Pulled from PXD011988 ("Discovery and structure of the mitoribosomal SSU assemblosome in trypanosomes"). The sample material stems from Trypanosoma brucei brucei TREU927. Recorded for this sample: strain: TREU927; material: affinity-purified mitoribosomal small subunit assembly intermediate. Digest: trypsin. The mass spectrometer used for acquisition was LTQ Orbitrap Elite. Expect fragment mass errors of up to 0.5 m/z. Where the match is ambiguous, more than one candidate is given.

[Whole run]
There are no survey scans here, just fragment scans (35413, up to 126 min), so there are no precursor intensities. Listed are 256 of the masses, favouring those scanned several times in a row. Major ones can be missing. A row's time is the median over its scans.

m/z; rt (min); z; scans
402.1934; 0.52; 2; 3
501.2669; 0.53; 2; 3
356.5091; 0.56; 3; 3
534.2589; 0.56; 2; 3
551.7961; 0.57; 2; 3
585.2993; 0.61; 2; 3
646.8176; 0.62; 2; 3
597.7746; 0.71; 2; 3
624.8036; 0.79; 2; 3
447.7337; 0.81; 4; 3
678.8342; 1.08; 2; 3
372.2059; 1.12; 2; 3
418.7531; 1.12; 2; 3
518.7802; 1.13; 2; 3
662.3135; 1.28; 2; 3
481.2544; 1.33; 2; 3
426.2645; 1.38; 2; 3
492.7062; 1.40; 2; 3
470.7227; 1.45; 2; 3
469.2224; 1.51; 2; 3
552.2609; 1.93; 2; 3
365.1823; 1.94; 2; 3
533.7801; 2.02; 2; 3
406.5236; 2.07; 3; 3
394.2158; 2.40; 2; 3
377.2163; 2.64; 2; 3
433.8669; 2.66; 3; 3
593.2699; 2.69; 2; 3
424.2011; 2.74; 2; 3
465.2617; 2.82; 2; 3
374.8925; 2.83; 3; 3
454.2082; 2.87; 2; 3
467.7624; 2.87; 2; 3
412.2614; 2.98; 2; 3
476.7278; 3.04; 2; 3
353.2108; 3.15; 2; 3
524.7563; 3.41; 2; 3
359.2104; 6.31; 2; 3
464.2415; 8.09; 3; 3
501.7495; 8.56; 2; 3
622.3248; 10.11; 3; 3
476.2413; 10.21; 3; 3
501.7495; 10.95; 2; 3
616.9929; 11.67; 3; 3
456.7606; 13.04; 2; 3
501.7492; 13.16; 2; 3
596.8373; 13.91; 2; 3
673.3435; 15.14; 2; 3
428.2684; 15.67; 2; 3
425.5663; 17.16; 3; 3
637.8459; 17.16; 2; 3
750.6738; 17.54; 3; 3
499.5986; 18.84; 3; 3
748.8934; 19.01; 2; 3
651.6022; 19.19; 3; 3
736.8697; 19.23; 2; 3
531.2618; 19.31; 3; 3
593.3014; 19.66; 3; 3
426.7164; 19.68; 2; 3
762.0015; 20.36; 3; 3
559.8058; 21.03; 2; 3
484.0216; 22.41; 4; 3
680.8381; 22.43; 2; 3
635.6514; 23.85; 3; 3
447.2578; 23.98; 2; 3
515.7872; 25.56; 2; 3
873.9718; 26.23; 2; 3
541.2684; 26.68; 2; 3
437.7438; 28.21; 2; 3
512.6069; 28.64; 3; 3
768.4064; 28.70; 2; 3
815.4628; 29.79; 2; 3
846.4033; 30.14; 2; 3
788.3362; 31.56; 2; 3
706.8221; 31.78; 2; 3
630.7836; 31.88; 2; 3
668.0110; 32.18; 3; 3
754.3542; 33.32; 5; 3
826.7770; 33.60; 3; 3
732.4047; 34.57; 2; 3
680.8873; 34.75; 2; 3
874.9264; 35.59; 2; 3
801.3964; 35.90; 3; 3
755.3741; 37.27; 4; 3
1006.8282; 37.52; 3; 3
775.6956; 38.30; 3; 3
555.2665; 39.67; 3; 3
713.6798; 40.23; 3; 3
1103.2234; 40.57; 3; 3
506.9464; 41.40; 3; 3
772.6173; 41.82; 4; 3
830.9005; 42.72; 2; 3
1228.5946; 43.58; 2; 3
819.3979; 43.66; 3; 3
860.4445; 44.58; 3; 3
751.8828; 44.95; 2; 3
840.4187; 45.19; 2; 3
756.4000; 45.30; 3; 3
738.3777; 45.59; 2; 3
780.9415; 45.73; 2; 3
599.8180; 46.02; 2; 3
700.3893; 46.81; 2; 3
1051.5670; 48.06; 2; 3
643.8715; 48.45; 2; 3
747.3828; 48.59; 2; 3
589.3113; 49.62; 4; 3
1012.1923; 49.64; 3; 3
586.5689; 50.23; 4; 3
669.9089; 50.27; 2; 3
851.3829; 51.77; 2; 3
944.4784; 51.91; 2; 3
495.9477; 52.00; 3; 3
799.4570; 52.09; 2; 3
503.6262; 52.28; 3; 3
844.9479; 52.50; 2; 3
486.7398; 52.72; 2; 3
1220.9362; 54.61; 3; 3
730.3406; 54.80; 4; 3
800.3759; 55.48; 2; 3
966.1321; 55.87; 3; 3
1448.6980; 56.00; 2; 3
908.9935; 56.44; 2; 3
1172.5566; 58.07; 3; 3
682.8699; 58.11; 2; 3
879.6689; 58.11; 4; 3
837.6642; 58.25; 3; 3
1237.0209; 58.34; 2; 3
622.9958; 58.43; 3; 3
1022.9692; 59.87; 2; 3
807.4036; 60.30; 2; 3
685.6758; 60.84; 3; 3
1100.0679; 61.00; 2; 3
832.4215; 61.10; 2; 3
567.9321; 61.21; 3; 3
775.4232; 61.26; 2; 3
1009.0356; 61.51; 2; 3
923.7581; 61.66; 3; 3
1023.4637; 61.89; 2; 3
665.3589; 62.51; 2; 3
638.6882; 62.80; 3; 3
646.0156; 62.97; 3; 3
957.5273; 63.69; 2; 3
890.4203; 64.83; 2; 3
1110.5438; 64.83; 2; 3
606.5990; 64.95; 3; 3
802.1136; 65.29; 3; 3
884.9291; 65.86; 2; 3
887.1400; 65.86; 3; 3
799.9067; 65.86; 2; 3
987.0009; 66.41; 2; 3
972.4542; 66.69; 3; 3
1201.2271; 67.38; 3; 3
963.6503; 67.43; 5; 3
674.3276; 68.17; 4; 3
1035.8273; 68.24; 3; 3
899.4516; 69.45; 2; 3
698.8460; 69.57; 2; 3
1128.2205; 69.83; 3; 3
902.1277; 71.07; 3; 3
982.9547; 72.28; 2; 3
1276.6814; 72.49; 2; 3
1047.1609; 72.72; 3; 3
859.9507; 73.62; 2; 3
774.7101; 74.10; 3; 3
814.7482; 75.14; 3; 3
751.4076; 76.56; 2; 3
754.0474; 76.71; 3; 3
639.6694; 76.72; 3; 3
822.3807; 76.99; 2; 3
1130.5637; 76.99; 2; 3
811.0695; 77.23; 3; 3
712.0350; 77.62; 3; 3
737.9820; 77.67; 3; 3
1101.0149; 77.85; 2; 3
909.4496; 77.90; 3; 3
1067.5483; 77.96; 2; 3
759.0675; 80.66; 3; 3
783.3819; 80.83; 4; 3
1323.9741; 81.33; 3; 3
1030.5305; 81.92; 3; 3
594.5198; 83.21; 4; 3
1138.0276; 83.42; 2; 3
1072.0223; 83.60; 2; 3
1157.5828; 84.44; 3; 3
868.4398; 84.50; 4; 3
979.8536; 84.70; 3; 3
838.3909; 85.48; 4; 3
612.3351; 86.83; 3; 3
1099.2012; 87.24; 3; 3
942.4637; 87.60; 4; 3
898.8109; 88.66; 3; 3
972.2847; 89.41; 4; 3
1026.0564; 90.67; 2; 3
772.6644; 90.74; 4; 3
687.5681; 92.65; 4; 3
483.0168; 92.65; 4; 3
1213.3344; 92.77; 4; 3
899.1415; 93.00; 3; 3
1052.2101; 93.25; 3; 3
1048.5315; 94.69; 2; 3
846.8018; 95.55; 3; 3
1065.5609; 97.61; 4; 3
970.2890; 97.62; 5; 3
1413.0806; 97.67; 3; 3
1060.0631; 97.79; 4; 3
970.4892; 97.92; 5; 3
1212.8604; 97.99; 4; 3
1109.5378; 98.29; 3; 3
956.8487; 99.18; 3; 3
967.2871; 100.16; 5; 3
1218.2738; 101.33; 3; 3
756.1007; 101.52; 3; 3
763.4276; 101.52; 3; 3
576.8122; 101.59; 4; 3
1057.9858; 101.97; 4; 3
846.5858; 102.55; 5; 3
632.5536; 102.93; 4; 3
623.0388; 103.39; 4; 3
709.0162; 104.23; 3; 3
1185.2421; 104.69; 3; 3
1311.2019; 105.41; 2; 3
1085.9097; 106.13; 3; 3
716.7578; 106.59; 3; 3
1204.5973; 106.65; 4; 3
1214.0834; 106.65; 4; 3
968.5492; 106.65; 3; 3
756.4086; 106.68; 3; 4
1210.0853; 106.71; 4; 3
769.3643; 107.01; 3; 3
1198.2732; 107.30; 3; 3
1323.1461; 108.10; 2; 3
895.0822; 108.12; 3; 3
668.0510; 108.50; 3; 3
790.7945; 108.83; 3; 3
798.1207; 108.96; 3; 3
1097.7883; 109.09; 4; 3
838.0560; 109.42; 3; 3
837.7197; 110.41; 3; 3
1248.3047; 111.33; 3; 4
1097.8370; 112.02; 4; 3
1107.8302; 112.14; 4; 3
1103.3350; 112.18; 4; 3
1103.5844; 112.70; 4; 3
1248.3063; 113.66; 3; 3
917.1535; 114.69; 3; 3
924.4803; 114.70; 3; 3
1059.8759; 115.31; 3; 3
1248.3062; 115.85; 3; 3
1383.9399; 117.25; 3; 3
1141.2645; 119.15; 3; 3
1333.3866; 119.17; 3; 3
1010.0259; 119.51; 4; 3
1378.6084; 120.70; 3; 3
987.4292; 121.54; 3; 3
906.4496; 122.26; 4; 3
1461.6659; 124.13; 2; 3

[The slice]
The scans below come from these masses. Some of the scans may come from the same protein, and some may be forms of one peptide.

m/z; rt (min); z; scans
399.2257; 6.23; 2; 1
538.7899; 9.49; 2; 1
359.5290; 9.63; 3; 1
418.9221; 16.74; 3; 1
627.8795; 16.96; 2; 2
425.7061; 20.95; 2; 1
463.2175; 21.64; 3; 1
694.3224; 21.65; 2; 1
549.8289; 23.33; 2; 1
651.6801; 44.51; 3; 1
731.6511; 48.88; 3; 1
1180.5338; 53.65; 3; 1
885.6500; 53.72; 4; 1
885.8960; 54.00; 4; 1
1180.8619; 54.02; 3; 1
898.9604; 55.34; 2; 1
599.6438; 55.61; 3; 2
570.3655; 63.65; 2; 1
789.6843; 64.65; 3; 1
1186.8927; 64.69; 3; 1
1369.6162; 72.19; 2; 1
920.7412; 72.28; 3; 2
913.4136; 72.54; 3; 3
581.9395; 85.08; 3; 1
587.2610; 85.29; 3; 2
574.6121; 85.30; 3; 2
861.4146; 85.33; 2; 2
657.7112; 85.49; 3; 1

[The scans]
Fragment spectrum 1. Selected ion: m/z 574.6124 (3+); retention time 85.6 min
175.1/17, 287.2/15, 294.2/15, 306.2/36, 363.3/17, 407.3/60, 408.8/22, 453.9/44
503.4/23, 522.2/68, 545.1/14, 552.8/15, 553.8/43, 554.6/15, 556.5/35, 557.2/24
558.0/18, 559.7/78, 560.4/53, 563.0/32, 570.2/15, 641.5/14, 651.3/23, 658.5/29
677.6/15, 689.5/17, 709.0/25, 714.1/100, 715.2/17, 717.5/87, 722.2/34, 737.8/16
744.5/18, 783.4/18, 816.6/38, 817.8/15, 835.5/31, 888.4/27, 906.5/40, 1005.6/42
Hits:
1. TDSFAEALAVFYTMR: 99%
Source protein: Uncharacterized protein (Tb11.01.3300, Q383D1)
Peaks accounted for: y1 at 175.1, y2 at 306.2, y3 at 407.3, y4 at 570.2, y5 at 717.5, y6 at 816.6, y6^2 at 408.8, b5 at 522.2, b6 at 651.3, b7 at 722.2, b8 at 835.5, b9 at 906.5, b9^2 at 453.9, b10 at 1005.6, b10^2 at 503.4, b12^2 at 658.5, b13^2 at 709.0, y13-H2O^2 at 744.5, b9-H2O at 888.4, y6 isotope at 817.8

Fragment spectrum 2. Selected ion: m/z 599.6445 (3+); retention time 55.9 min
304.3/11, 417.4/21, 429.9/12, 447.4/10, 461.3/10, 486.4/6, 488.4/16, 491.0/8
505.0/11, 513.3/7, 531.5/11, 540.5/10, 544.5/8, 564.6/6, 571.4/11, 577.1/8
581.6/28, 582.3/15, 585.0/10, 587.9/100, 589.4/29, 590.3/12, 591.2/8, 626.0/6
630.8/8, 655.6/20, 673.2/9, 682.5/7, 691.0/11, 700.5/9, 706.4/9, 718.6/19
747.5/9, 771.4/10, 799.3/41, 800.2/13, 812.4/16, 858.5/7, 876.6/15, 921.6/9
Hits:
1. EIHELWLSAETALER: 99%
Source protein: Uncharacterized protein (Tb11.01.3300, Q383D1)
Peaks accounted for: y2 at 304.3, y3 at 417.4, y4 at 488.4, y5 at 589.4, y6 at 718.6, y8 at 876.6, y10^2 at 587.9, b7 at 921.6, b7^2 at 461.3, b8^2 at 505.0, b9^2 at 540.5, b11^2 at 655.6, b12^2 at 691.0, b13^2 at 747.5, y5-H2O at 571.4, y8-H2O at 858.5, y8-H2O^2 at 429.9, y9-H2O^2 at 486.4, b9-H2O^2 at 531.5, y6-H2O or y12-H2O^2 at 700.5, y5 isotope at 590.3

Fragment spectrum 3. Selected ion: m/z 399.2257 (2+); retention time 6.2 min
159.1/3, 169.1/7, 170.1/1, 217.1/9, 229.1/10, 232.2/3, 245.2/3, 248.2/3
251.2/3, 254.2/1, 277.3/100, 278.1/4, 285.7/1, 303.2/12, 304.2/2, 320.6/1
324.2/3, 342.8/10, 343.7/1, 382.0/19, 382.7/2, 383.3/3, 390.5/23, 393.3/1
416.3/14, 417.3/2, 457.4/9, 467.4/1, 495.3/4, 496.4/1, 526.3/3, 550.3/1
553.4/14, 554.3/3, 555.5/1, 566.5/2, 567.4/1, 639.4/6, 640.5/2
Hits:
1. LMHLAGR: 99%
Source protein: Uncharacterized protein (Tb11.01.3300, Q383D1)
Peaks accounted for: y2 at 232.2, y3 at 303.2, y4 at 416.3, y5 at 553.4, y5^2 at 277.3, y6^2 at 342.8, b2 at 245.2, b4 at 495.3, b4^2 at 248.2, a2 at 217.1, precursor-H2O^2 at 390.5, y4 isotope at 417.3, b4 isotope at 496.4, y5 isotope at 554.3

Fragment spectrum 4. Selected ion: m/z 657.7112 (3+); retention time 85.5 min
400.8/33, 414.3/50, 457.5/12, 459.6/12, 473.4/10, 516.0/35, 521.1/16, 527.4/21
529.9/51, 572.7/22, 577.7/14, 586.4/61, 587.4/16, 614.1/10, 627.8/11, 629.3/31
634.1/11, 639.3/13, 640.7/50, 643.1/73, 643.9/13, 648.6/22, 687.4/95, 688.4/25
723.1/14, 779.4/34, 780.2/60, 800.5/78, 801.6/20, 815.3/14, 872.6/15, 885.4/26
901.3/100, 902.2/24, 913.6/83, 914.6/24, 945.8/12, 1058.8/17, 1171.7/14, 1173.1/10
Hits:
1. GLGDAFDRLLLLC[Carbamidomethyl]LPLGK: 90%
Source protein: Uncharacterized protein (Tb11.01.3300, Q383D1)
Peaks accounted for: y5 at 527.4, y6 at 687.4, y7 at 800.5, y7^2 at 400.8, y8 at 913.6, y8^2 at 457.5, y11^2 at 648.6, y14^2 at 815.3, y15^2 at 872.6, y16^2 at 901.3, b9^2 at 473.4, b10^2 at 529.9, b11 at 1171.7, b11^2 at 586.4, b12^2 at 643.1, b13^2 at 723.1, b12-H2O^2 at 634.1, y4 or b5 at 414.3, b14^2 or y13^2 at 779.4, y6 isotope at 688.4, y7 isotope at 801.6, y8 isotope at 914.6

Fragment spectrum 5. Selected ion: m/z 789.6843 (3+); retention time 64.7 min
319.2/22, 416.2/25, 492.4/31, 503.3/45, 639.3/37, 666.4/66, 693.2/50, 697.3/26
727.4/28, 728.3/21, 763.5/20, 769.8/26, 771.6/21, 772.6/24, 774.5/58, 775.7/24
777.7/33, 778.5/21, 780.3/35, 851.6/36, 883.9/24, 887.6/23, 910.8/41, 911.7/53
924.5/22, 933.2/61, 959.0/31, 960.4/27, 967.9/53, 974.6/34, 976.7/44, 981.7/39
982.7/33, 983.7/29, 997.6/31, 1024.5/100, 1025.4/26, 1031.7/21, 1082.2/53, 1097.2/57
Hits:
1. C[Carbamidomethyl]HVAMNMEAYYSMLYSLQR: 85%
Source protein: Uncharacterized protein (Tb11.01.3300, Q383D1)
Peaks accounted for: y3 at 416.2, y4 at 503.3, y5 at 666.4, y7 at 910.8, y8 at 997.6, b14^2 at 851.6, b15^2 at 933.2, b16^2 at 976.7, b18^2 at 1097.2

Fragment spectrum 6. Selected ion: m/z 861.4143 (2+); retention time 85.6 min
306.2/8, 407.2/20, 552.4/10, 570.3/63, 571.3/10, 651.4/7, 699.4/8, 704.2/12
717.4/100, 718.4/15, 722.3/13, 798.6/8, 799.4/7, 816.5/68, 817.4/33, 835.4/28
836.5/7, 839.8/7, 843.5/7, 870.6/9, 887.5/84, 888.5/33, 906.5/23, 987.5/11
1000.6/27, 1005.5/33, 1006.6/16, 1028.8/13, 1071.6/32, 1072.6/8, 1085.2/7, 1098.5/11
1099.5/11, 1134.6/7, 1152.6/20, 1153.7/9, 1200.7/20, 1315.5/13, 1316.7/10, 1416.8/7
Same neutral mass as scan 1, at another charge and at about the same time. Recurring here: scan 1's b8, b9, b10, y2, y3, y4, y5 and y6.
Hits:
1. TDSFAEALAVFYTMR: 99%
Source protein: Uncharacterized protein (Tb11.01.3300, Q383D1)
Peaks accounted for: y2 at 306.2, y3 at 407.2, y4 at 570.3, y5 at 717.4, y6 at 816.5, y7 at 887.5, y8 at 1000.6, y9 at 1071.6, y10 at 1200.7, b6 at 651.4, b7 at 722.3, b8 at 835.4, b9 at 906.5, b10 at 1005.5, b11 at 1152.6, b12 at 1315.5, b13 at 1416.8, y4-H2O at 552.4, y5-H2O at 699.4, y6-H2O at 798.6, b7-H2O at 704.2, b10-H2O at 987.5, b11-H2O at 1134.6, y4 isotope at 571.3, y5 isotope at 718.4, y6 isotope at 817.4, b8 isotope at 836.5, y7 isotope at 888.5, b10 isotope at 1006.6, y9 isotope at 1072.6, b11 isotope at 1153.7, b12 isotope at 1316.7

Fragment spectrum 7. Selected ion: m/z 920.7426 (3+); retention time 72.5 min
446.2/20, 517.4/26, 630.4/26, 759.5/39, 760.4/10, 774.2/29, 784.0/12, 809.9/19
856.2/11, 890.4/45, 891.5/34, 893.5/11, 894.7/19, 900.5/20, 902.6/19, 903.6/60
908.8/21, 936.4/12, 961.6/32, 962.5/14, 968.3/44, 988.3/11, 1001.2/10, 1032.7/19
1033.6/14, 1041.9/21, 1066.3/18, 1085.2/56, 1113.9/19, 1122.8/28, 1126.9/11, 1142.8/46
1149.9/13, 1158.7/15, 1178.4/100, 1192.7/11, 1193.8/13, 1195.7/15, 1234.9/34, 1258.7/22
Hits: unknown

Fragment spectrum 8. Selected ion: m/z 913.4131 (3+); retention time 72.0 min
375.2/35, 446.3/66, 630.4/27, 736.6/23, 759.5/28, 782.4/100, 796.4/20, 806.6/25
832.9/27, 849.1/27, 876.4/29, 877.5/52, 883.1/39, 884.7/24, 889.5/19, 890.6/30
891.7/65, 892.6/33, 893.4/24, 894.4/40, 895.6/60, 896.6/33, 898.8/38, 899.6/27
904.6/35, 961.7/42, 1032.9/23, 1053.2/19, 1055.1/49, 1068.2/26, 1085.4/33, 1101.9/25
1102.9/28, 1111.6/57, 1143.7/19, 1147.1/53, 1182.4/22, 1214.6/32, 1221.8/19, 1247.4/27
Hits:
1. EYIADSFESTAGSNAYAAMELAAEAR: 90%
Source protein: Uncharacterized protein (Tb11.01.3300, Q383D1)
Peaks accounted for: y3 at 375.2, y4 at 446.3, y6 at 630.4, y7 at 759.5, y8 at 890.6, y9 at 961.7, y17^2 at 849.1, b11 at 1214.6, b17^2 at 889.5, b20^2 at 1055.1, b21^2 at 1111.6, b22^2 at 1147.1, b24^2 at 1247.4

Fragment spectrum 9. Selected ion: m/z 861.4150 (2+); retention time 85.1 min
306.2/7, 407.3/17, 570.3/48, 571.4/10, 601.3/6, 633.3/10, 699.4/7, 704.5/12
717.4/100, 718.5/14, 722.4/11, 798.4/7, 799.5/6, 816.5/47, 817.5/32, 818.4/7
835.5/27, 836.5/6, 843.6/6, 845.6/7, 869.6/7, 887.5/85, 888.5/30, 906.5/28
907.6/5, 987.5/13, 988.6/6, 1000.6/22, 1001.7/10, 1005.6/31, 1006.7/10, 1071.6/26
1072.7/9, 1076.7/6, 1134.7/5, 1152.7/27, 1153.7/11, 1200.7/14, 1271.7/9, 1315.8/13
The same neutral mass as scan 1, at another charge and at about the same time. Shared peaks include that scan's b8, b9, b10, y2, y3, y4, y5 and y6.
Hits:
1. TDSFAEALAVFYTMR: 99%
Source protein: Uncharacterized protein (Tb11.01.3300, Q383D1)
Peaks accounted for: y2 at 306.2, y3 at 407.3, y4 at 570.3, y5 at 717.4, y6 at 816.5, y7 at 887.5, y8 at 1000.6, y9 at 1071.6, y10 at 1200.7, y11 at 1271.7, b7 at 722.4, b8 at 835.5, b9 at 906.5, b10 at 1005.6, b11 at 1152.7, b12 at 1315.8, y5-H2O at 699.4, y6-H2O at 798.4, y7-H2O at 869.6, b6-H2O at 633.3, b7-H2O at 704.5, b10-H2O at 987.5, b11-H2O at 1134.7, y4 isotope at 571.4, y5 isotope at 718.5, y6 isotope at 817.5, b8 isotope at 836.5, y7 isotope at 888.5, b9 isotope at 907.6, y8 isotope at 1001.7, b10 isotope at 1006.7, y9 isotope at 1072.7, b11 isotope at 1153.7

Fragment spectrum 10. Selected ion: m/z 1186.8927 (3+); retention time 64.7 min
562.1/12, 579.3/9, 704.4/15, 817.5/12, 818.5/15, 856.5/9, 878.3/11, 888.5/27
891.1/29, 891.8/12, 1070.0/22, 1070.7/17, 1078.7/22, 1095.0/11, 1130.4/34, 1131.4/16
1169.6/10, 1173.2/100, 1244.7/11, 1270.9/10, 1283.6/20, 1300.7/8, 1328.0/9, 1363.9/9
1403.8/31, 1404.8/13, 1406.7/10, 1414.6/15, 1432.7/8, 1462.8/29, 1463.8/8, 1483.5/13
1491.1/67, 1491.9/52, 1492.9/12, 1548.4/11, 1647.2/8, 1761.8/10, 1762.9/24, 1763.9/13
Hits: not identified

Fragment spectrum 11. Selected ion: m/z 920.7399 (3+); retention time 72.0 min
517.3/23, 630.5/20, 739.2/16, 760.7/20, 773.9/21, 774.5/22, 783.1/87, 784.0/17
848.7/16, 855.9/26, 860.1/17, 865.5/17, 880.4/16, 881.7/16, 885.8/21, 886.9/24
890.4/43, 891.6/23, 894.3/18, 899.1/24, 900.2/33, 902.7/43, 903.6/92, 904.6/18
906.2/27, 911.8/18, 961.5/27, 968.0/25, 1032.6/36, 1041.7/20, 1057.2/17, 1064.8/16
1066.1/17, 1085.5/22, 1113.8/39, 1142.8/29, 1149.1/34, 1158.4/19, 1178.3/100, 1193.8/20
Hits:
1. EYIADSFESTAGSNAYAAMELAAEAR + a sodium ion in place of a proton (+21.982 Da) (site open): 40%
Source protein: Uncharacterized protein (Tb11.01.3300, Q383D1), if the peptide is right
Peaks accounted for: y5 at 517.3, y6 at 630.5, y8 at 890.4, y9 at 961.5, y10 at 1032.6, y19^2 at 968.0, y20^2 at 1041.7, y22^2 at 1142.8, y23^2 at 1178.3, b15^2 at 783.1, b17^2 at 900.2, b20^2 at 1066.1, b23^2 at 1193.8, b15-H2O^2 at 774.5, b16-H2O^2 at 855.9, b21-H2O^2 at 1113.8, b22-H2O^2 at 1149.1

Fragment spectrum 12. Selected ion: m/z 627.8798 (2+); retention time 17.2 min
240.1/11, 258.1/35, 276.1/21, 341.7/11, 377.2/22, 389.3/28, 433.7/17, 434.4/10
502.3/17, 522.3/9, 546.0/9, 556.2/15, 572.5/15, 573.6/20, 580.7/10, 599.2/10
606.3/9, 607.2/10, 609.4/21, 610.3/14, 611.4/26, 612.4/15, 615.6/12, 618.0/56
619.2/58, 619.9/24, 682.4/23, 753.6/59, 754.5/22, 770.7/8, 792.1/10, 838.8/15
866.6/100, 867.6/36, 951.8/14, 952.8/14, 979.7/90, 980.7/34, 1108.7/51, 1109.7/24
Hits:
1. RVQQVAALIEK: 99%
Source protein: Uncharacterized protein (Tb11.01.3300, Q383D1)
Peaks accounted for: y2 at 276.1, y3 at 389.3, y4 at 502.3, y5 at 573.6, b5 at 611.4, b6 at 682.4, b7 at 753.6, b8 at 866.6, b9 at 979.7, b10 at 1108.7, precursor-H2O^2 at 619.2, b7 isotope at 754.5, b8 isotope at 867.6, b9 isotope at 980.7, b10 isotope at 1109.7

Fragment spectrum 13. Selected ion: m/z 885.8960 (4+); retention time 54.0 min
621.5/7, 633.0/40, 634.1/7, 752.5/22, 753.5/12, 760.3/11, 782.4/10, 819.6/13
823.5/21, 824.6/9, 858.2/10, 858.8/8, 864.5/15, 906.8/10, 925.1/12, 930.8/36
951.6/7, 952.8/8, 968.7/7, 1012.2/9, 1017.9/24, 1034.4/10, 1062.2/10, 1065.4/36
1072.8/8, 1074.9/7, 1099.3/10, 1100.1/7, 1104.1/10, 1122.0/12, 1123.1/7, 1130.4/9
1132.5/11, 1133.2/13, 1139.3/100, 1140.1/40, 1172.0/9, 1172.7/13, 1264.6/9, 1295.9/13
Hits:
1. LEEEGWGQHFRNEYEEN[Deamidated]GAPSEQAMDFIVK: 50%
2. LEEEGWGQHFRN[Deamidated]EYEENGAPSEQAMDFIVK: 25%
3. LEEEGWGQ[Deamidated]HFRNEYEENGAPSEQAMDFIVK: 5%
Source protein: Uncharacterized protein (Tb11.01.3300, Q383D1), if the peptide is right
Peaks accounted for, taking the likeliest candidate: y5 at 621.5, y6 at 752.5, y7 at 823.5, y8 at 951.6, y11 at 1264.6, y11^2 at 633.0, b15^2 at 952.8, b16^2 at 1017.9, b17^2 at 1074.9, b19^2 at 1139.3, b22^2 at 1295.9, b24^3 at 930.8, b28^3 at 1099.3, b29^3 at 1132.5, y6 isotope at 753.5, y7 isotope at 824.6

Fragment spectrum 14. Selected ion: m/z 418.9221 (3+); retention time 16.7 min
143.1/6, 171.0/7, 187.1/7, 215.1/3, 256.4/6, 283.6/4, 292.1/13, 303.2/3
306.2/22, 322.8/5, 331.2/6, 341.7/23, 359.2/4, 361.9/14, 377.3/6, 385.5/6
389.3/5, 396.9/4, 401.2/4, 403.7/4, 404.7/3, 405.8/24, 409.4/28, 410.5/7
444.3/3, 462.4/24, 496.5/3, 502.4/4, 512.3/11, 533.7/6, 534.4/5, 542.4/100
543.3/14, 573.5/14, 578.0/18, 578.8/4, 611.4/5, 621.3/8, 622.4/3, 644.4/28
The same neutral mass as scan 12, in a different charge state and at about the same time. The peaks in common include scan 12's b5, y3, y4 and y5.
Hits:
1. RVQQVAALIEK: 99%
Source protein: Uncharacterized protein (Tb11.01.3300, Q383D1)
Peaks accounted for: y3 at 389.3, y4 at 502.4, y5 at 573.5, y6 at 644.4, y6^2 at 322.8, b4 at 512.3, b5 at 611.4, b5^2 at 306.2, b6^2 at 341.7, b7^2 at 377.3

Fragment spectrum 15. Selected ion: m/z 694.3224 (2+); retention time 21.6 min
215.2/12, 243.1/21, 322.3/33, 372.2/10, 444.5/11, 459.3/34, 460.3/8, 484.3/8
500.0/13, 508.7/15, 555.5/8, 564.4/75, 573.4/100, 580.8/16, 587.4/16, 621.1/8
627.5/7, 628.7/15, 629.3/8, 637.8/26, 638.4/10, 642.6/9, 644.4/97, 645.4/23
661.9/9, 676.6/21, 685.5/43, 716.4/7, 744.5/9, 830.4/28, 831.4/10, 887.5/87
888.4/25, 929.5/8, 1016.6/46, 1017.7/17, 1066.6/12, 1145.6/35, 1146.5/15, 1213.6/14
Hits:
1. LEEEGWGQHFR: 99%
Source protein: Uncharacterized protein (Tb11.01.3300, Q383D1)
Peaks accounted for: y2 at 322.3, y3 at 459.3, y4 at 587.4, y5 at 644.4, y6 at 830.4, y7 at 887.5, y7^2 at 444.5, y8 at 1016.6, y8^2 at 508.7, y9 at 1145.6, y9^2 at 573.4, y10^2 at 637.8, b2 at 243.1, b3 at 372.2, b6 at 744.5, b8 at 929.5, b9 at 1066.6, b10 at 1213.6, y5-NH3 at 627.5, y9-H2O^2 at 564.4, b4-NH3 at 484.3, a2 at 215.2, a6 at 716.4, precursor-H2O^2 at 685.5, y3 isotope at 460.3, y5 isotope at 645.4, y6 isotope at 831.4, y7 isotope at 888.4, y8 isotope at 1017.7, y9 isotope at 1146.5

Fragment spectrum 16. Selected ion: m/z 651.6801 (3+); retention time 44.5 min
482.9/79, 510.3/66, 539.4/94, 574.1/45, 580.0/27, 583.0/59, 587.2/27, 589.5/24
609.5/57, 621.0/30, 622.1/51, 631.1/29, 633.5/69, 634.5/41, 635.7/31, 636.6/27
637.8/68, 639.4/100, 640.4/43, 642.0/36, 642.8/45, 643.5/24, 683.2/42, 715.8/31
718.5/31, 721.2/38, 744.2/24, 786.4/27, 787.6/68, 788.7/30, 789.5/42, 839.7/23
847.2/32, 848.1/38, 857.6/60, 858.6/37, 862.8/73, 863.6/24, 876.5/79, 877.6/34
Hits:
1. REIHELWLSAETALER: 40%
Source protein: Uncharacterized protein (Tb11.01.3300, Q383D1), if the peptide is right
Peaks accounted for: y5 at 589.5, y6 at 718.5, y7 at 789.5, y8 at 876.5, b7^2 at 482.9, b8^2 at 539.4, b9^2 at 583.0, b11^2 at 683.2, y8 isotope at 877.6

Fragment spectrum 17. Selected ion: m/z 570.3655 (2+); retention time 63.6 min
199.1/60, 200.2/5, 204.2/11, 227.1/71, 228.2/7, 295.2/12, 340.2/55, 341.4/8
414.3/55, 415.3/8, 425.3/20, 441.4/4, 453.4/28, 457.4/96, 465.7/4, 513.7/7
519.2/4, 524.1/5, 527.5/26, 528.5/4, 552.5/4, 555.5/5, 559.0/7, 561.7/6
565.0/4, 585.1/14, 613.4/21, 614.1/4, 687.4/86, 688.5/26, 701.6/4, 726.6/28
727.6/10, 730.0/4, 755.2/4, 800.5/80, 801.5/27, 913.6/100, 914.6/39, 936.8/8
Compared with scan 4, the neutral mass is about 831.40 Da lighter. The peaks in common include scan 4's y5, y6, y7, y8 and y8^2. Shifted by that mass: scan 4's b11 to 340.2 (b3 here).
Hits:
1. LLLLC[Carbamidomethyl]LPLGK: 99%
Source protein: Uncharacterized protein (Tb11.01.3300, Q383D1)
Peaks accounted for: y2 at 204.2, y4 at 414.3, y5 at 527.5, y6 at 687.4, y7 at 800.5, y8 at 913.6, y8^2 at 457.4, b2 at 227.1, b3 at 340.2, b4 at 453.4, b5 at 613.4, b6 at 726.6, b8 at 936.8, a2 at 199.1, a4 at 425.3, y4 isotope at 415.3, y5 isotope at 528.5, y6 isotope at 688.5, b6 isotope at 727.6, y7 isotope at 801.5, y8 isotope at 914.6

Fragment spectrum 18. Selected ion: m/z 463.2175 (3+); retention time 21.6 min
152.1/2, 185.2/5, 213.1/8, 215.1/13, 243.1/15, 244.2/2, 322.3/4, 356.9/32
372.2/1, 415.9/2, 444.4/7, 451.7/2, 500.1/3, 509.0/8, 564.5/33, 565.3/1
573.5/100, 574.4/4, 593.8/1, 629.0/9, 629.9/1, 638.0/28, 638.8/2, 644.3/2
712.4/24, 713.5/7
The same neutral mass as scan 15, at another charge and at about the same time. The peaks in common include that scan's b2, b3, y2, y5, y7^2, y8^2, y9^2 and y10^2.
Hits:
1. LEEEGWGQHFR: 99%
Source protein: Uncharacterized protein (Tb11.01.3300, Q383D1)
Peaks accounted for: y2 at 322.3, y5 at 644.3, y6^2 at 415.9, y7^2 at 444.4, y8^2 at 509.0, y9^2 at 573.5, y10^2 at 638.0, b2 at 243.1, b3 at 372.2, y9-H2O^2 at 564.5, y10-H2O^2 at 629.0, a2 at 215.1

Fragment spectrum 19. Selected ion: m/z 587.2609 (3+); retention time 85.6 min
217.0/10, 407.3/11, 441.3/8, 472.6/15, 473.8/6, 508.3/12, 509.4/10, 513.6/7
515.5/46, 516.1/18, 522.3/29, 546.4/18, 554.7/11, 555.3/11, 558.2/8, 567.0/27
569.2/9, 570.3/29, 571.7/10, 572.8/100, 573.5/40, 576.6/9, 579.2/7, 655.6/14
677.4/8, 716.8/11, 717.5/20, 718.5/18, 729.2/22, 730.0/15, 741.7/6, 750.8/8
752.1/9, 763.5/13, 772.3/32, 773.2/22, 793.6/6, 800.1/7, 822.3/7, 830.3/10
Compared with scan 9, the neutral mass is about 37.95 Da heavier. Recurring here: scan 9's y3, y4 and y5.
Hits:
1. TDSFAEALAVFYTMR + a calcium ion in place of two protons (+37.947 Da) (site open): 90%
Source protein: Uncharacterized protein (Tb11.01.3300, Q383D1)
Peaks accounted for: y3 at 407.3, y4 at 570.3, y5 at 717.5, y11^2 at 655.6, y12^2 at 729.2, y13^2 at 772.3, y14^2 at 830.3, b5 at 522.3, b12^2 at 677.4, b14^2 at 793.6, y13-H2O^2 at 763.5

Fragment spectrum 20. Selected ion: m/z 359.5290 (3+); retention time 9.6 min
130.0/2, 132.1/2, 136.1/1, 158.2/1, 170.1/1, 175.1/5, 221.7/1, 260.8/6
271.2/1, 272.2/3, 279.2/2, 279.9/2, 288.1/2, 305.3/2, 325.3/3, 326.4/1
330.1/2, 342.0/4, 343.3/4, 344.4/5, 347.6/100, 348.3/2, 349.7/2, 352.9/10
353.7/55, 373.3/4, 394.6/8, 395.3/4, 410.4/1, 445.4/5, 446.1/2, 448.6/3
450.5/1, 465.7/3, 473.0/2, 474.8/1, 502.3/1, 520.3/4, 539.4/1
Hits:
1. YKLDPSTPR: 90%
Source protein: Uncharacterized protein (Tb11.01.3300, Q383D1)
Peaks accounted for: y1 at 175.1, y2 at 272.2, y3 at 373.3, y5^2 at 279.2, b4 at 520.3, b4^2 at 260.8, b6^2 at 352.9, precursor-H2O^3 at 353.7

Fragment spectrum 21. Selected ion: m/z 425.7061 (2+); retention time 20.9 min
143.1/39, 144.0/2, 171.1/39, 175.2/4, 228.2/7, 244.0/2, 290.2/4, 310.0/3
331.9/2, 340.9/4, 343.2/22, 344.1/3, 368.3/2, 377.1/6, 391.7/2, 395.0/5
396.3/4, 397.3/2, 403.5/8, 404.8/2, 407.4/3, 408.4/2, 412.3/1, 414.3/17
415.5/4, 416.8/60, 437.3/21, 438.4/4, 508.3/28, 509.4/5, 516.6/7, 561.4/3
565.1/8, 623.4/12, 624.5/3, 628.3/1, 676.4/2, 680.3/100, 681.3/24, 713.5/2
Hits:
1. GLGDAFDR: 99%
Source protein: Uncharacterized protein (Tb11.01.3300, Q383D1)
Peaks accounted for: y1 at 175.2, y2 at 290.2, y3 at 437.3, y4 at 508.3, y5 at 623.4, y6 at 680.3, y6^2 at 340.9, b2 at 171.1, b3 at 228.2, b4 at 343.2, b5 at 414.3, b6 at 561.4, b7 at 676.4, b5-H2O at 396.3, a2 at 143.1, precursor-H2O^2 at 416.8, y3 isotope at 438.4, y4 isotope at 509.4, y5 isotope at 624.5, y6 isotope at 681.3

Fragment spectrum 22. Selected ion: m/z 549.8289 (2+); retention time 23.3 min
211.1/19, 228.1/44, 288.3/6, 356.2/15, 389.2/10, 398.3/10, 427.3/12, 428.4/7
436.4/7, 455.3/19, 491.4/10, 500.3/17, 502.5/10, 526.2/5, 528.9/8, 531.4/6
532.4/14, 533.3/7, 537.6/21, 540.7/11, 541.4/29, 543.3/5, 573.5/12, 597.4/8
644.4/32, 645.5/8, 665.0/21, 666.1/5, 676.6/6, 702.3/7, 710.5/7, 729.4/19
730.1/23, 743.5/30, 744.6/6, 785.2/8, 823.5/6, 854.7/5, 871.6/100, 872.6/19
Relative to scan 14, this peptide measures about 156.10 Da lighter. Shared peaks include scan 14's y3, y4, y5 and y6. Moved by the same mass: that scan's b4 to 356.2 (b3 here), b5 to 455.3 (b4 here).
Hits:
1. VQQVAALIEK: 99%
Source protein: Uncharacterized protein (Tb11.01.3300, Q383D1)
Peaks accounted for: y3 at 389.2, y4 at 502.5, y5 at 573.5, y6 at 644.4, y7 at 743.5, y8 at 871.6, y8^2 at 436.4, y9^2 at 500.3, b2 at 228.1, b3 at 356.2, b4 at 455.3, b5 at 526.2, b6 at 597.4, b7 at 710.5, b8 at 823.5, y8-NH3 at 854.7, y9-H2O^2 at 491.4, b2-NH3 at 211.1, a4 at 427.3, precursor-H2O^2 at 540.7, y6 isotope at 645.5, y7 isotope at 744.6, y8 isotope at 872.6

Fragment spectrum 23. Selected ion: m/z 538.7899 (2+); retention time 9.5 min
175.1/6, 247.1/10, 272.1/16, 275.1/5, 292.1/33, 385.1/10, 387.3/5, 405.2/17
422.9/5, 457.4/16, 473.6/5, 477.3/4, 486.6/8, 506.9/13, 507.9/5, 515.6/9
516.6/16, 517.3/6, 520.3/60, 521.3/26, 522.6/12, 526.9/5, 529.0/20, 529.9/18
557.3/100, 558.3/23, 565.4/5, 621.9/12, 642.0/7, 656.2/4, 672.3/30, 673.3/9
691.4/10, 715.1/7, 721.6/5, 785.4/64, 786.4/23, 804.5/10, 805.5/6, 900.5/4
Same neutral mass as scan 20, in a different charge state and at about the same time. Recurring here: that scan's b4, y1 and y2.
Hits:
1. YKLDPSTPR: 99%
Source protein: Uncharacterized protein (Tb11.01.3300, Q383D1)
Peaks accounted for: y1 at 175.1, y2 at 272.1, y5 at 557.3, y6 at 672.3, y7 at 785.4, y8^2 at 457.4, b2 at 292.1, b3 at 405.2, b4 at 520.3, b2-NH3 at 275.1, b3-H2O at 387.3, b4 isotope at 521.3, y5 isotope at 558.3, y6 isotope at 673.3, y7 isotope at 786.4

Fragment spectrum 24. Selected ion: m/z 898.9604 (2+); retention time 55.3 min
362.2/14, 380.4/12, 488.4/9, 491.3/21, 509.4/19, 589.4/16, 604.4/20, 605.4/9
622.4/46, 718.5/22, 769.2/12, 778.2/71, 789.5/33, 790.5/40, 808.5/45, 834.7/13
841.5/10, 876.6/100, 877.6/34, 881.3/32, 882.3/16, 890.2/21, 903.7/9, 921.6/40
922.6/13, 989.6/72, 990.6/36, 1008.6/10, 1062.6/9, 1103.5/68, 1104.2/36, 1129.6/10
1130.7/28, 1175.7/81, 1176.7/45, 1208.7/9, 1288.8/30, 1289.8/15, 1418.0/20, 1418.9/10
The same neutral mass as scan 2, at another charge. Shared peaks include that scan's b7, y4, y5, y6 and y8.
Hits:
1. EIHELWLSAETALER: 99%
Source protein: Uncharacterized protein (Tb11.01.3300, Q383D1)
Peaks accounted for: y4 at 488.4, y5 at 589.4, y6 at 718.5, y7 at 789.5, y8 at 876.6, y9 at 989.6, y10 at 1175.7, y11 at 1288.8, y12 at 1418.0, y13^2 at 778.2, y14^2 at 834.7, b3 at 380.4, b4 at 509.4, b5 at 622.4, b6 at 808.5, b7 at 921.6, b8 at 1008.6, b10 at 1208.7, y13-H2O^2 at 769.2, b3-H2O at 362.2, b4-H2O at 491.3, b5-H2O at 604.4, b6-H2O at 790.5, b7-H2O at 903.7, precursor-H2O^2 at 890.2, b5-H2O isotope at 605.4, y8 isotope at 877.6, b7 isotope at 922.6, y9 isotope at 990.6, y10 isotope at 1176.7, y11 isotope at 1289.8, y12 isotope at 1418.9

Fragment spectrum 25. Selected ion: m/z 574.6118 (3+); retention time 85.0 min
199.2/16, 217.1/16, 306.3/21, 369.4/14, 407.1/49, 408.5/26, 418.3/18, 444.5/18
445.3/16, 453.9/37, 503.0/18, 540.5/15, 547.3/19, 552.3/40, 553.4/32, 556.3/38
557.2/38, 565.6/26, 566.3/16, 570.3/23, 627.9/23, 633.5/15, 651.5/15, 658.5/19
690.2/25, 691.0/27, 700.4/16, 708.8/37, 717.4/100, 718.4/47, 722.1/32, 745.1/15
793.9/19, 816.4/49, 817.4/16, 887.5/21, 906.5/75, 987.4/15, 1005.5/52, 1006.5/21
Same neutral mass as scan 6, in a different charge state. The peaks in common include scan 6's b9, b10, y2, y3, y4, y5, y6 and y7.
Hits:
1. TDSFAEALAVFYTMR: 99%
Source protein: Uncharacterized protein (Tb11.01.3300, Q383D1)
Peaks accounted for: y2 at 306.3, y3 at 407.1, y4 at 570.3, y5 at 717.4, y6 at 816.4, y7 at 887.5, y7^2 at 444.5, b2 at 217.1, b8^2 at 418.3, b9 at 906.5, b9^2 at 453.9, b10 at 1005.5, b12^2 at 658.5, b13^2 at 708.8, y4-H2O at 552.3, b2-H2O at 199.2, y5 isotope at 718.4, y6 isotope at 817.4, b10 isotope at 1006.5

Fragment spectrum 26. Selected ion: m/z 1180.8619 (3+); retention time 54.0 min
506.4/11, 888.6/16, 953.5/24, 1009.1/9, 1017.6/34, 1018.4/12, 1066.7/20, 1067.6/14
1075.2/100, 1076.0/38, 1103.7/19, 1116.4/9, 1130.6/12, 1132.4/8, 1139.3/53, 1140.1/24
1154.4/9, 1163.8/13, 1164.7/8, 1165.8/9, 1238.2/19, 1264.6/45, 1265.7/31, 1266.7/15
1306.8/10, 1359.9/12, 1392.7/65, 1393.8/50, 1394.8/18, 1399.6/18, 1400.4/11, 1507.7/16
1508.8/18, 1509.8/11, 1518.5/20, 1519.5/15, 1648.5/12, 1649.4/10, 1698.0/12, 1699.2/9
Hits:
1. LEEEGWGQHFRNEYEEN[Deamidated]GAPSEQAMDFIVK: 90%
2. LEEEGWGQHFRN[Deamidated]EYEENGAPSEQAMDFIVK: 5%
Source protein: Uncharacterized protein (Tb11.01.3300, Q383D1)
Peaks accounted for, taking the likeliest candidate: y4 at 506.4, y11 at 1264.6, y13 at 1392.7, y14 at 1507.7, y21^2 at 1238.2, y22^2 at 1306.8, y24^2 at 1399.6, b14^2 at 888.6, b16^2 at 1017.6, b17^2 at 1075.2, b18^2 at 1103.7, b19^2 at 1139.3, b23^2 at 1359.9, b26^2 at 1518.5, b28^2 at 1648.5, b29^2 at 1698.0, b29^3 at 1132.4, y11 isotope at 1265.7, y13 isotope at 1393.8, y14 isotope at 1508.8

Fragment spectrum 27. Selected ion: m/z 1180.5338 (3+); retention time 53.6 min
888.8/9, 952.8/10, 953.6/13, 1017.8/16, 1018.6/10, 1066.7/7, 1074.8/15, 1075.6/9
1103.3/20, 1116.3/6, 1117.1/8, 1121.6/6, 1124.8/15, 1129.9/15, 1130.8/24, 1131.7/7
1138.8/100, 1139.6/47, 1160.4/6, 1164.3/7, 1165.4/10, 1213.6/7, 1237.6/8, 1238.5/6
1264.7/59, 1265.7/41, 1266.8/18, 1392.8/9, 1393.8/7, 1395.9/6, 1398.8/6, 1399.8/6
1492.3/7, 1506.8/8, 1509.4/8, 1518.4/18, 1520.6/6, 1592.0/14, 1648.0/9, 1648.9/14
Relative to scan 26, the neutral mass is about 0.98 Da lighter. Recurring here: that scan's b14^2, b16^2, b17^2, b18^2, b19^2, b28^2, y11 and y13.
Hits:
1. LEEEGWGQHFRNEYEENGAPSEQAMDFIVK: 90%
Source protein: Uncharacterized protein (Tb11.01.3300, Q383D1)
Peaks accounted for: y11 at 1264.7, y13 at 1392.8, y14 at 1506.8, y20^2 at 1164.3, y21^2 at 1237.6, y24^2 at 1398.8, y26^2 at 1520.6, b9 at 1066.7, b10 at 1213.6, b14^2 at 888.8, b15^2 at 952.8, b16^2 at 1017.8, b17^2 at 1074.8, b18^2 at 1103.3, b19^2 at 1138.8, b28^2 at 1648.0, y11 isotope at 1265.7, y13 isotope at 1393.8

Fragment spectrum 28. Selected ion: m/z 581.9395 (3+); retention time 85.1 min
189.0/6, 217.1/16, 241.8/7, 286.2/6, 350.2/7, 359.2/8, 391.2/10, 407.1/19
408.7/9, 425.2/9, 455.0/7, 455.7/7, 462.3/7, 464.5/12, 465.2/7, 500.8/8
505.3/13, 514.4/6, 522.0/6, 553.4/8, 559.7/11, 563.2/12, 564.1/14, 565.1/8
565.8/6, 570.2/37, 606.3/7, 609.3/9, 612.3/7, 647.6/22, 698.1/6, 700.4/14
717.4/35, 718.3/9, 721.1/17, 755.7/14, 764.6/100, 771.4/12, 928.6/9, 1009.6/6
Compared with scan 9, the neutral mass is about 21.98 Da heavier. The peaks in common include scan 9's y3, y4 and y5. Moved by the same mass: that scan's b9 to 928.6.
Hits:
1. TDSFAEALAVFYTMR with a sodium ion in place of a proton (+21.982 Da); the site is not settled: 90%
Source protein: Uncharacterized protein (Tb11.01.3300, Q383D1)
Peaks accounted for: y3 at 407.1, y4 at 570.2, y5 at 717.4, y5^2 at 359.2, y6^2 at 408.7, y8^2 at 500.8, y11^2 at 647.6, y12^2 at 721.1, y13^2 at 764.6, b2 at 217.1, b9 at 928.6, b9^2 at 464.5, b10^2 at 514.4, y5-NH3 at 700.4, b9-H2O^2 at 455.7, b10-H2O^2 at 505.3, a2 at 189.0, y5 isotope at 718.3

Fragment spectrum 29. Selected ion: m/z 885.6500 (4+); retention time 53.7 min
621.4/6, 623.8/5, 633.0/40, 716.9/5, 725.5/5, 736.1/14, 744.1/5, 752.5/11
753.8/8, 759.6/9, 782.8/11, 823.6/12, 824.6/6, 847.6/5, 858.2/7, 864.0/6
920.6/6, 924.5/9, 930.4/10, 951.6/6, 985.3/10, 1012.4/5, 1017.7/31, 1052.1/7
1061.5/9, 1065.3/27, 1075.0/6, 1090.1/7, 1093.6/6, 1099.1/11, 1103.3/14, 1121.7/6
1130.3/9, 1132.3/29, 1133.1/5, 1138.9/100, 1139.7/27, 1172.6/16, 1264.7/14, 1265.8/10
The same neutral mass as scan 27, in a different charge state and at about the same time. Shared peaks include that scan's b16^2, b18^2, b19^2 and y11.
Hits:
1. LEEEGWGQHFRNEYEENGAPSEQAMDFIVK: 90%
Source protein: Uncharacterized protein (Tb11.01.3300, Q383D1)
Peaks accounted for: y5 at 621.4, y6 at 752.5, y7 at 823.6, y8 at 951.6, y11 at 1264.7, y11^2 at 633.0, b16^2 at 1017.7, b18^2 at 1103.3, b19^2 at 1138.9, b19^3 at 759.6, b24^3 at 930.4, b27^3 at 1061.5, b28^3 at 1099.1, y7 isotope at 824.6, y11 isotope at 1265.8

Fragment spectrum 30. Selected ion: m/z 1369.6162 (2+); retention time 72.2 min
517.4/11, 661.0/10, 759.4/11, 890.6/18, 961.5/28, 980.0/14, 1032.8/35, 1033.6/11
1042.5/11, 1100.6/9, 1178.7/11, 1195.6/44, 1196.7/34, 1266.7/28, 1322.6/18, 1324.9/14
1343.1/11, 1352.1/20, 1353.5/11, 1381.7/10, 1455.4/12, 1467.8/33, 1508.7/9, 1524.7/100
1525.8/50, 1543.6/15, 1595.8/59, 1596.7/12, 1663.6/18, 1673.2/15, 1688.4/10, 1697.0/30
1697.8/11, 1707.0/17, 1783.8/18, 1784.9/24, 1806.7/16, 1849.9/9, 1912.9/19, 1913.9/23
The same neutral mass as scan 8, at another charge and at about the same time. The peaks in common include that scan's y7, y8 and y9.
Hits:
1. EYIADSFESTAGSNAYAAMELAAEAR: 99%
Source protein: Uncharacterized protein (Tb11.01.3300, Q383D1)
Peaks accounted for: y5 at 517.4, y7 at 759.4, y8 at 890.6, y9 at 961.5, y10 at 1032.8, y11 at 1195.6, y12 at 1266.7, y14 at 1467.8, y15 at 1524.7, y16 at 1595.8, y17 at 1697.0, y18 at 1783.8, y19 at 1912.9, b9 at 1042.5, b15 at 1543.6, b16 at 1707.0, y11-NH3 at 1178.7, y10 isotope at 1033.6, y11 isotope at 1196.7, y15 isotope at 1525.8, y16 isotope at 1596.7, y17 isotope at 1697.8, y18 isotope at 1784.9, y19 isotope at 1913.9

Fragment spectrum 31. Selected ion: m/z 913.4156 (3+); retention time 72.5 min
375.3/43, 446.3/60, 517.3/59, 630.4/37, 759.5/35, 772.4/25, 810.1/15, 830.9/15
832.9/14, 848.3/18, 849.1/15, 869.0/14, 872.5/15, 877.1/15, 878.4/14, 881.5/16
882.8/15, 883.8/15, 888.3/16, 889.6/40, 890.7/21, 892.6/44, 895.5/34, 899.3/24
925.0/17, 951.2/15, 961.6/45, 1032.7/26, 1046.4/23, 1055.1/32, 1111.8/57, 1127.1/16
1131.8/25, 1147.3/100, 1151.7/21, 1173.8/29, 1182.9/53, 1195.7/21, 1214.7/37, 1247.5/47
Same neutral mass as scan 30, at another charge and at about the same time. The peaks in common include scan 30's y5, y7, y9, y10 and y11.
Hits:
1. EYIADSFESTAGSNAYAAMELAAEAR: 99%
Source protein: Uncharacterized protein (Tb11.01.3300, Q383D1)
Peaks accounted for: y3 at 375.3, y4 at 446.3, y5 at 517.3, y6 at 630.4, y7 at 759.5, y9 at 961.6, y10 at 1032.7, y11 at 1195.7, y18^2 at 892.6, y22^2 at 1131.8, b11 at 1214.7, b15^2 at 772.4, b17^2 at 889.6, b18^2 at 925.0, b20^2 at 1055.1, b21^2 at 1111.8, b22^2 at 1147.3, b23^2 at 1182.9, b24^2 at 1247.5, y8-H2O at 872.5, b23-H2O^2 at 1173.8

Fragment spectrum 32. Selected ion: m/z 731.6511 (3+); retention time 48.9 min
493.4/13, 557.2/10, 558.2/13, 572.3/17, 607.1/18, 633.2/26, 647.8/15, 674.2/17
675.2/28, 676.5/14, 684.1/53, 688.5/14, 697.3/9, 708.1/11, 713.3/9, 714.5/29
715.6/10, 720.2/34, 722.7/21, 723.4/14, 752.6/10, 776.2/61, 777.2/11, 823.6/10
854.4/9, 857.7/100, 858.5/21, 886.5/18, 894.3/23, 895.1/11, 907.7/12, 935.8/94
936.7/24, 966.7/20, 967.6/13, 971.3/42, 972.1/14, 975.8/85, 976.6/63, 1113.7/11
Hits: no confident match

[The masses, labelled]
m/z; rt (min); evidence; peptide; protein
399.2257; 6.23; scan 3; LMHLAGR; Uncharacterized protein (Q383D1)
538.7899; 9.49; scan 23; YKLDPSTPR; Uncharacterized protein (Q383D1)
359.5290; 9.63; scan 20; YKLDPSTPR; Uncharacterized protein (Q383D1)
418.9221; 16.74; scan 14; RVQQVAALIEK; Uncharacterized protein (Q383D1)
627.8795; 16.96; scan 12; RVQQVAALIEK; Uncharacterized protein (Q383D1)
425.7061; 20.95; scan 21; GLGDAFDR; Uncharacterized protein (Q383D1)
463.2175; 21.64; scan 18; LEEEGWGQHFR; Uncharacterized protein (Q383D1)
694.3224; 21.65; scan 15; LEEEGWGQHFR; Uncharacterized protein (Q383D1)
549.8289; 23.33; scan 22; VQQVAALIEK; Uncharacterized protein (Q383D1)
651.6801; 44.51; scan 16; REIHELWLSAETALER (only a guess); Uncharacterized protein (Q383D1), if the peptide is right
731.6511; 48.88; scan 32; no label; -
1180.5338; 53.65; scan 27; LEEEGWGQHFRNEYEENGAPSEQAMDFIVK; Uncharacterized protein (Q383D1)
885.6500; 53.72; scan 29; LEEEGWGQHFRNEYEENGAPSEQAMDFIVK; Uncharacterized protein (Q383D1)
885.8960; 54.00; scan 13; LEEEGWGQHFRNEYEEN[Deamidated]GAPSEQAMDFIVK (only a guess); Uncharacterized protein (Q383D1), if the peptide is right
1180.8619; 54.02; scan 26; LEEEGWGQHFRNEYEEN[Deamidated]GAPSEQAMDFIVK (site uncertain); Uncharacterized protein (Q383D1)
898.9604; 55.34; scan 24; EIHELWLSAETALER; Uncharacterized protein (Q383D1)
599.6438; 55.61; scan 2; EIHELWLSAETALER; Uncharacterized protein (Q383D1)
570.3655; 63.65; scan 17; LLLLC[Carbamidomethyl]LPLGK; Uncharacterized protein (Q383D1)
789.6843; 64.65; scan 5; C[Carbamidomethyl]HVAMNMEAYYSMLYSLQR; Uncharacterized protein (Q383D1)
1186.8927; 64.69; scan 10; no label; -
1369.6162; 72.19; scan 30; EYIADSFESTAGSNAYAAMELAAEAR; Uncharacterized protein (Q383D1)
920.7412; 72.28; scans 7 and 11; EYIADSFESTAGSNAYAAMELAAEAR with a sodium ion in place of a proton (+21.982 Da) (unlocalised) (only a guess); Uncharacterized protein (Q383D1), if the peptide is right
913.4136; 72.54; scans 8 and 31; EYIADSFESTAGSNAYAAMELAAEAR; Uncharacterized protein (Q383D1)
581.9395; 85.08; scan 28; TDSFAEALAVFYTMR, carrying a sodium ion in place of a proton (+21.982 Da) at an undetermined site; Uncharacterized protein (Q383D1)
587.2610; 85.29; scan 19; TDSFAEALAVFYTMR with a calcium ion in place of two protons (+37.947 Da) (unlocalised); Uncharacterized protein (Q383D1)
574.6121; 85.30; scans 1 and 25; TDSFAEALAVFYTMR; Uncharacterized protein (Q383D1)
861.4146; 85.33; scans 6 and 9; TDSFAEALAVFYTMR; Uncharacterized protein (Q383D1)
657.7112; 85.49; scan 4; GLGDAFDRLLLLC[Carbamidomethyl]LPLGK; Uncharacterized protein (Q383D1)

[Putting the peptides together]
- Scans 1, 2, 3, 4, 5, 6, 8, 9, 12, 14, 15, 17, 18, 19, 20, 21, 22, 23, 24, 25, 26, 27, 28, 29, 30 and 31: 13 peptides of Uncharacterized protein (Tb11.01.3300, Q383D1). These scans cover residues 42-67, 69-83, 86-105, 112-129, 141-147, 164-178 and 180-228 of its 282 residues. Scans 11, 13 and 16 may belong here too.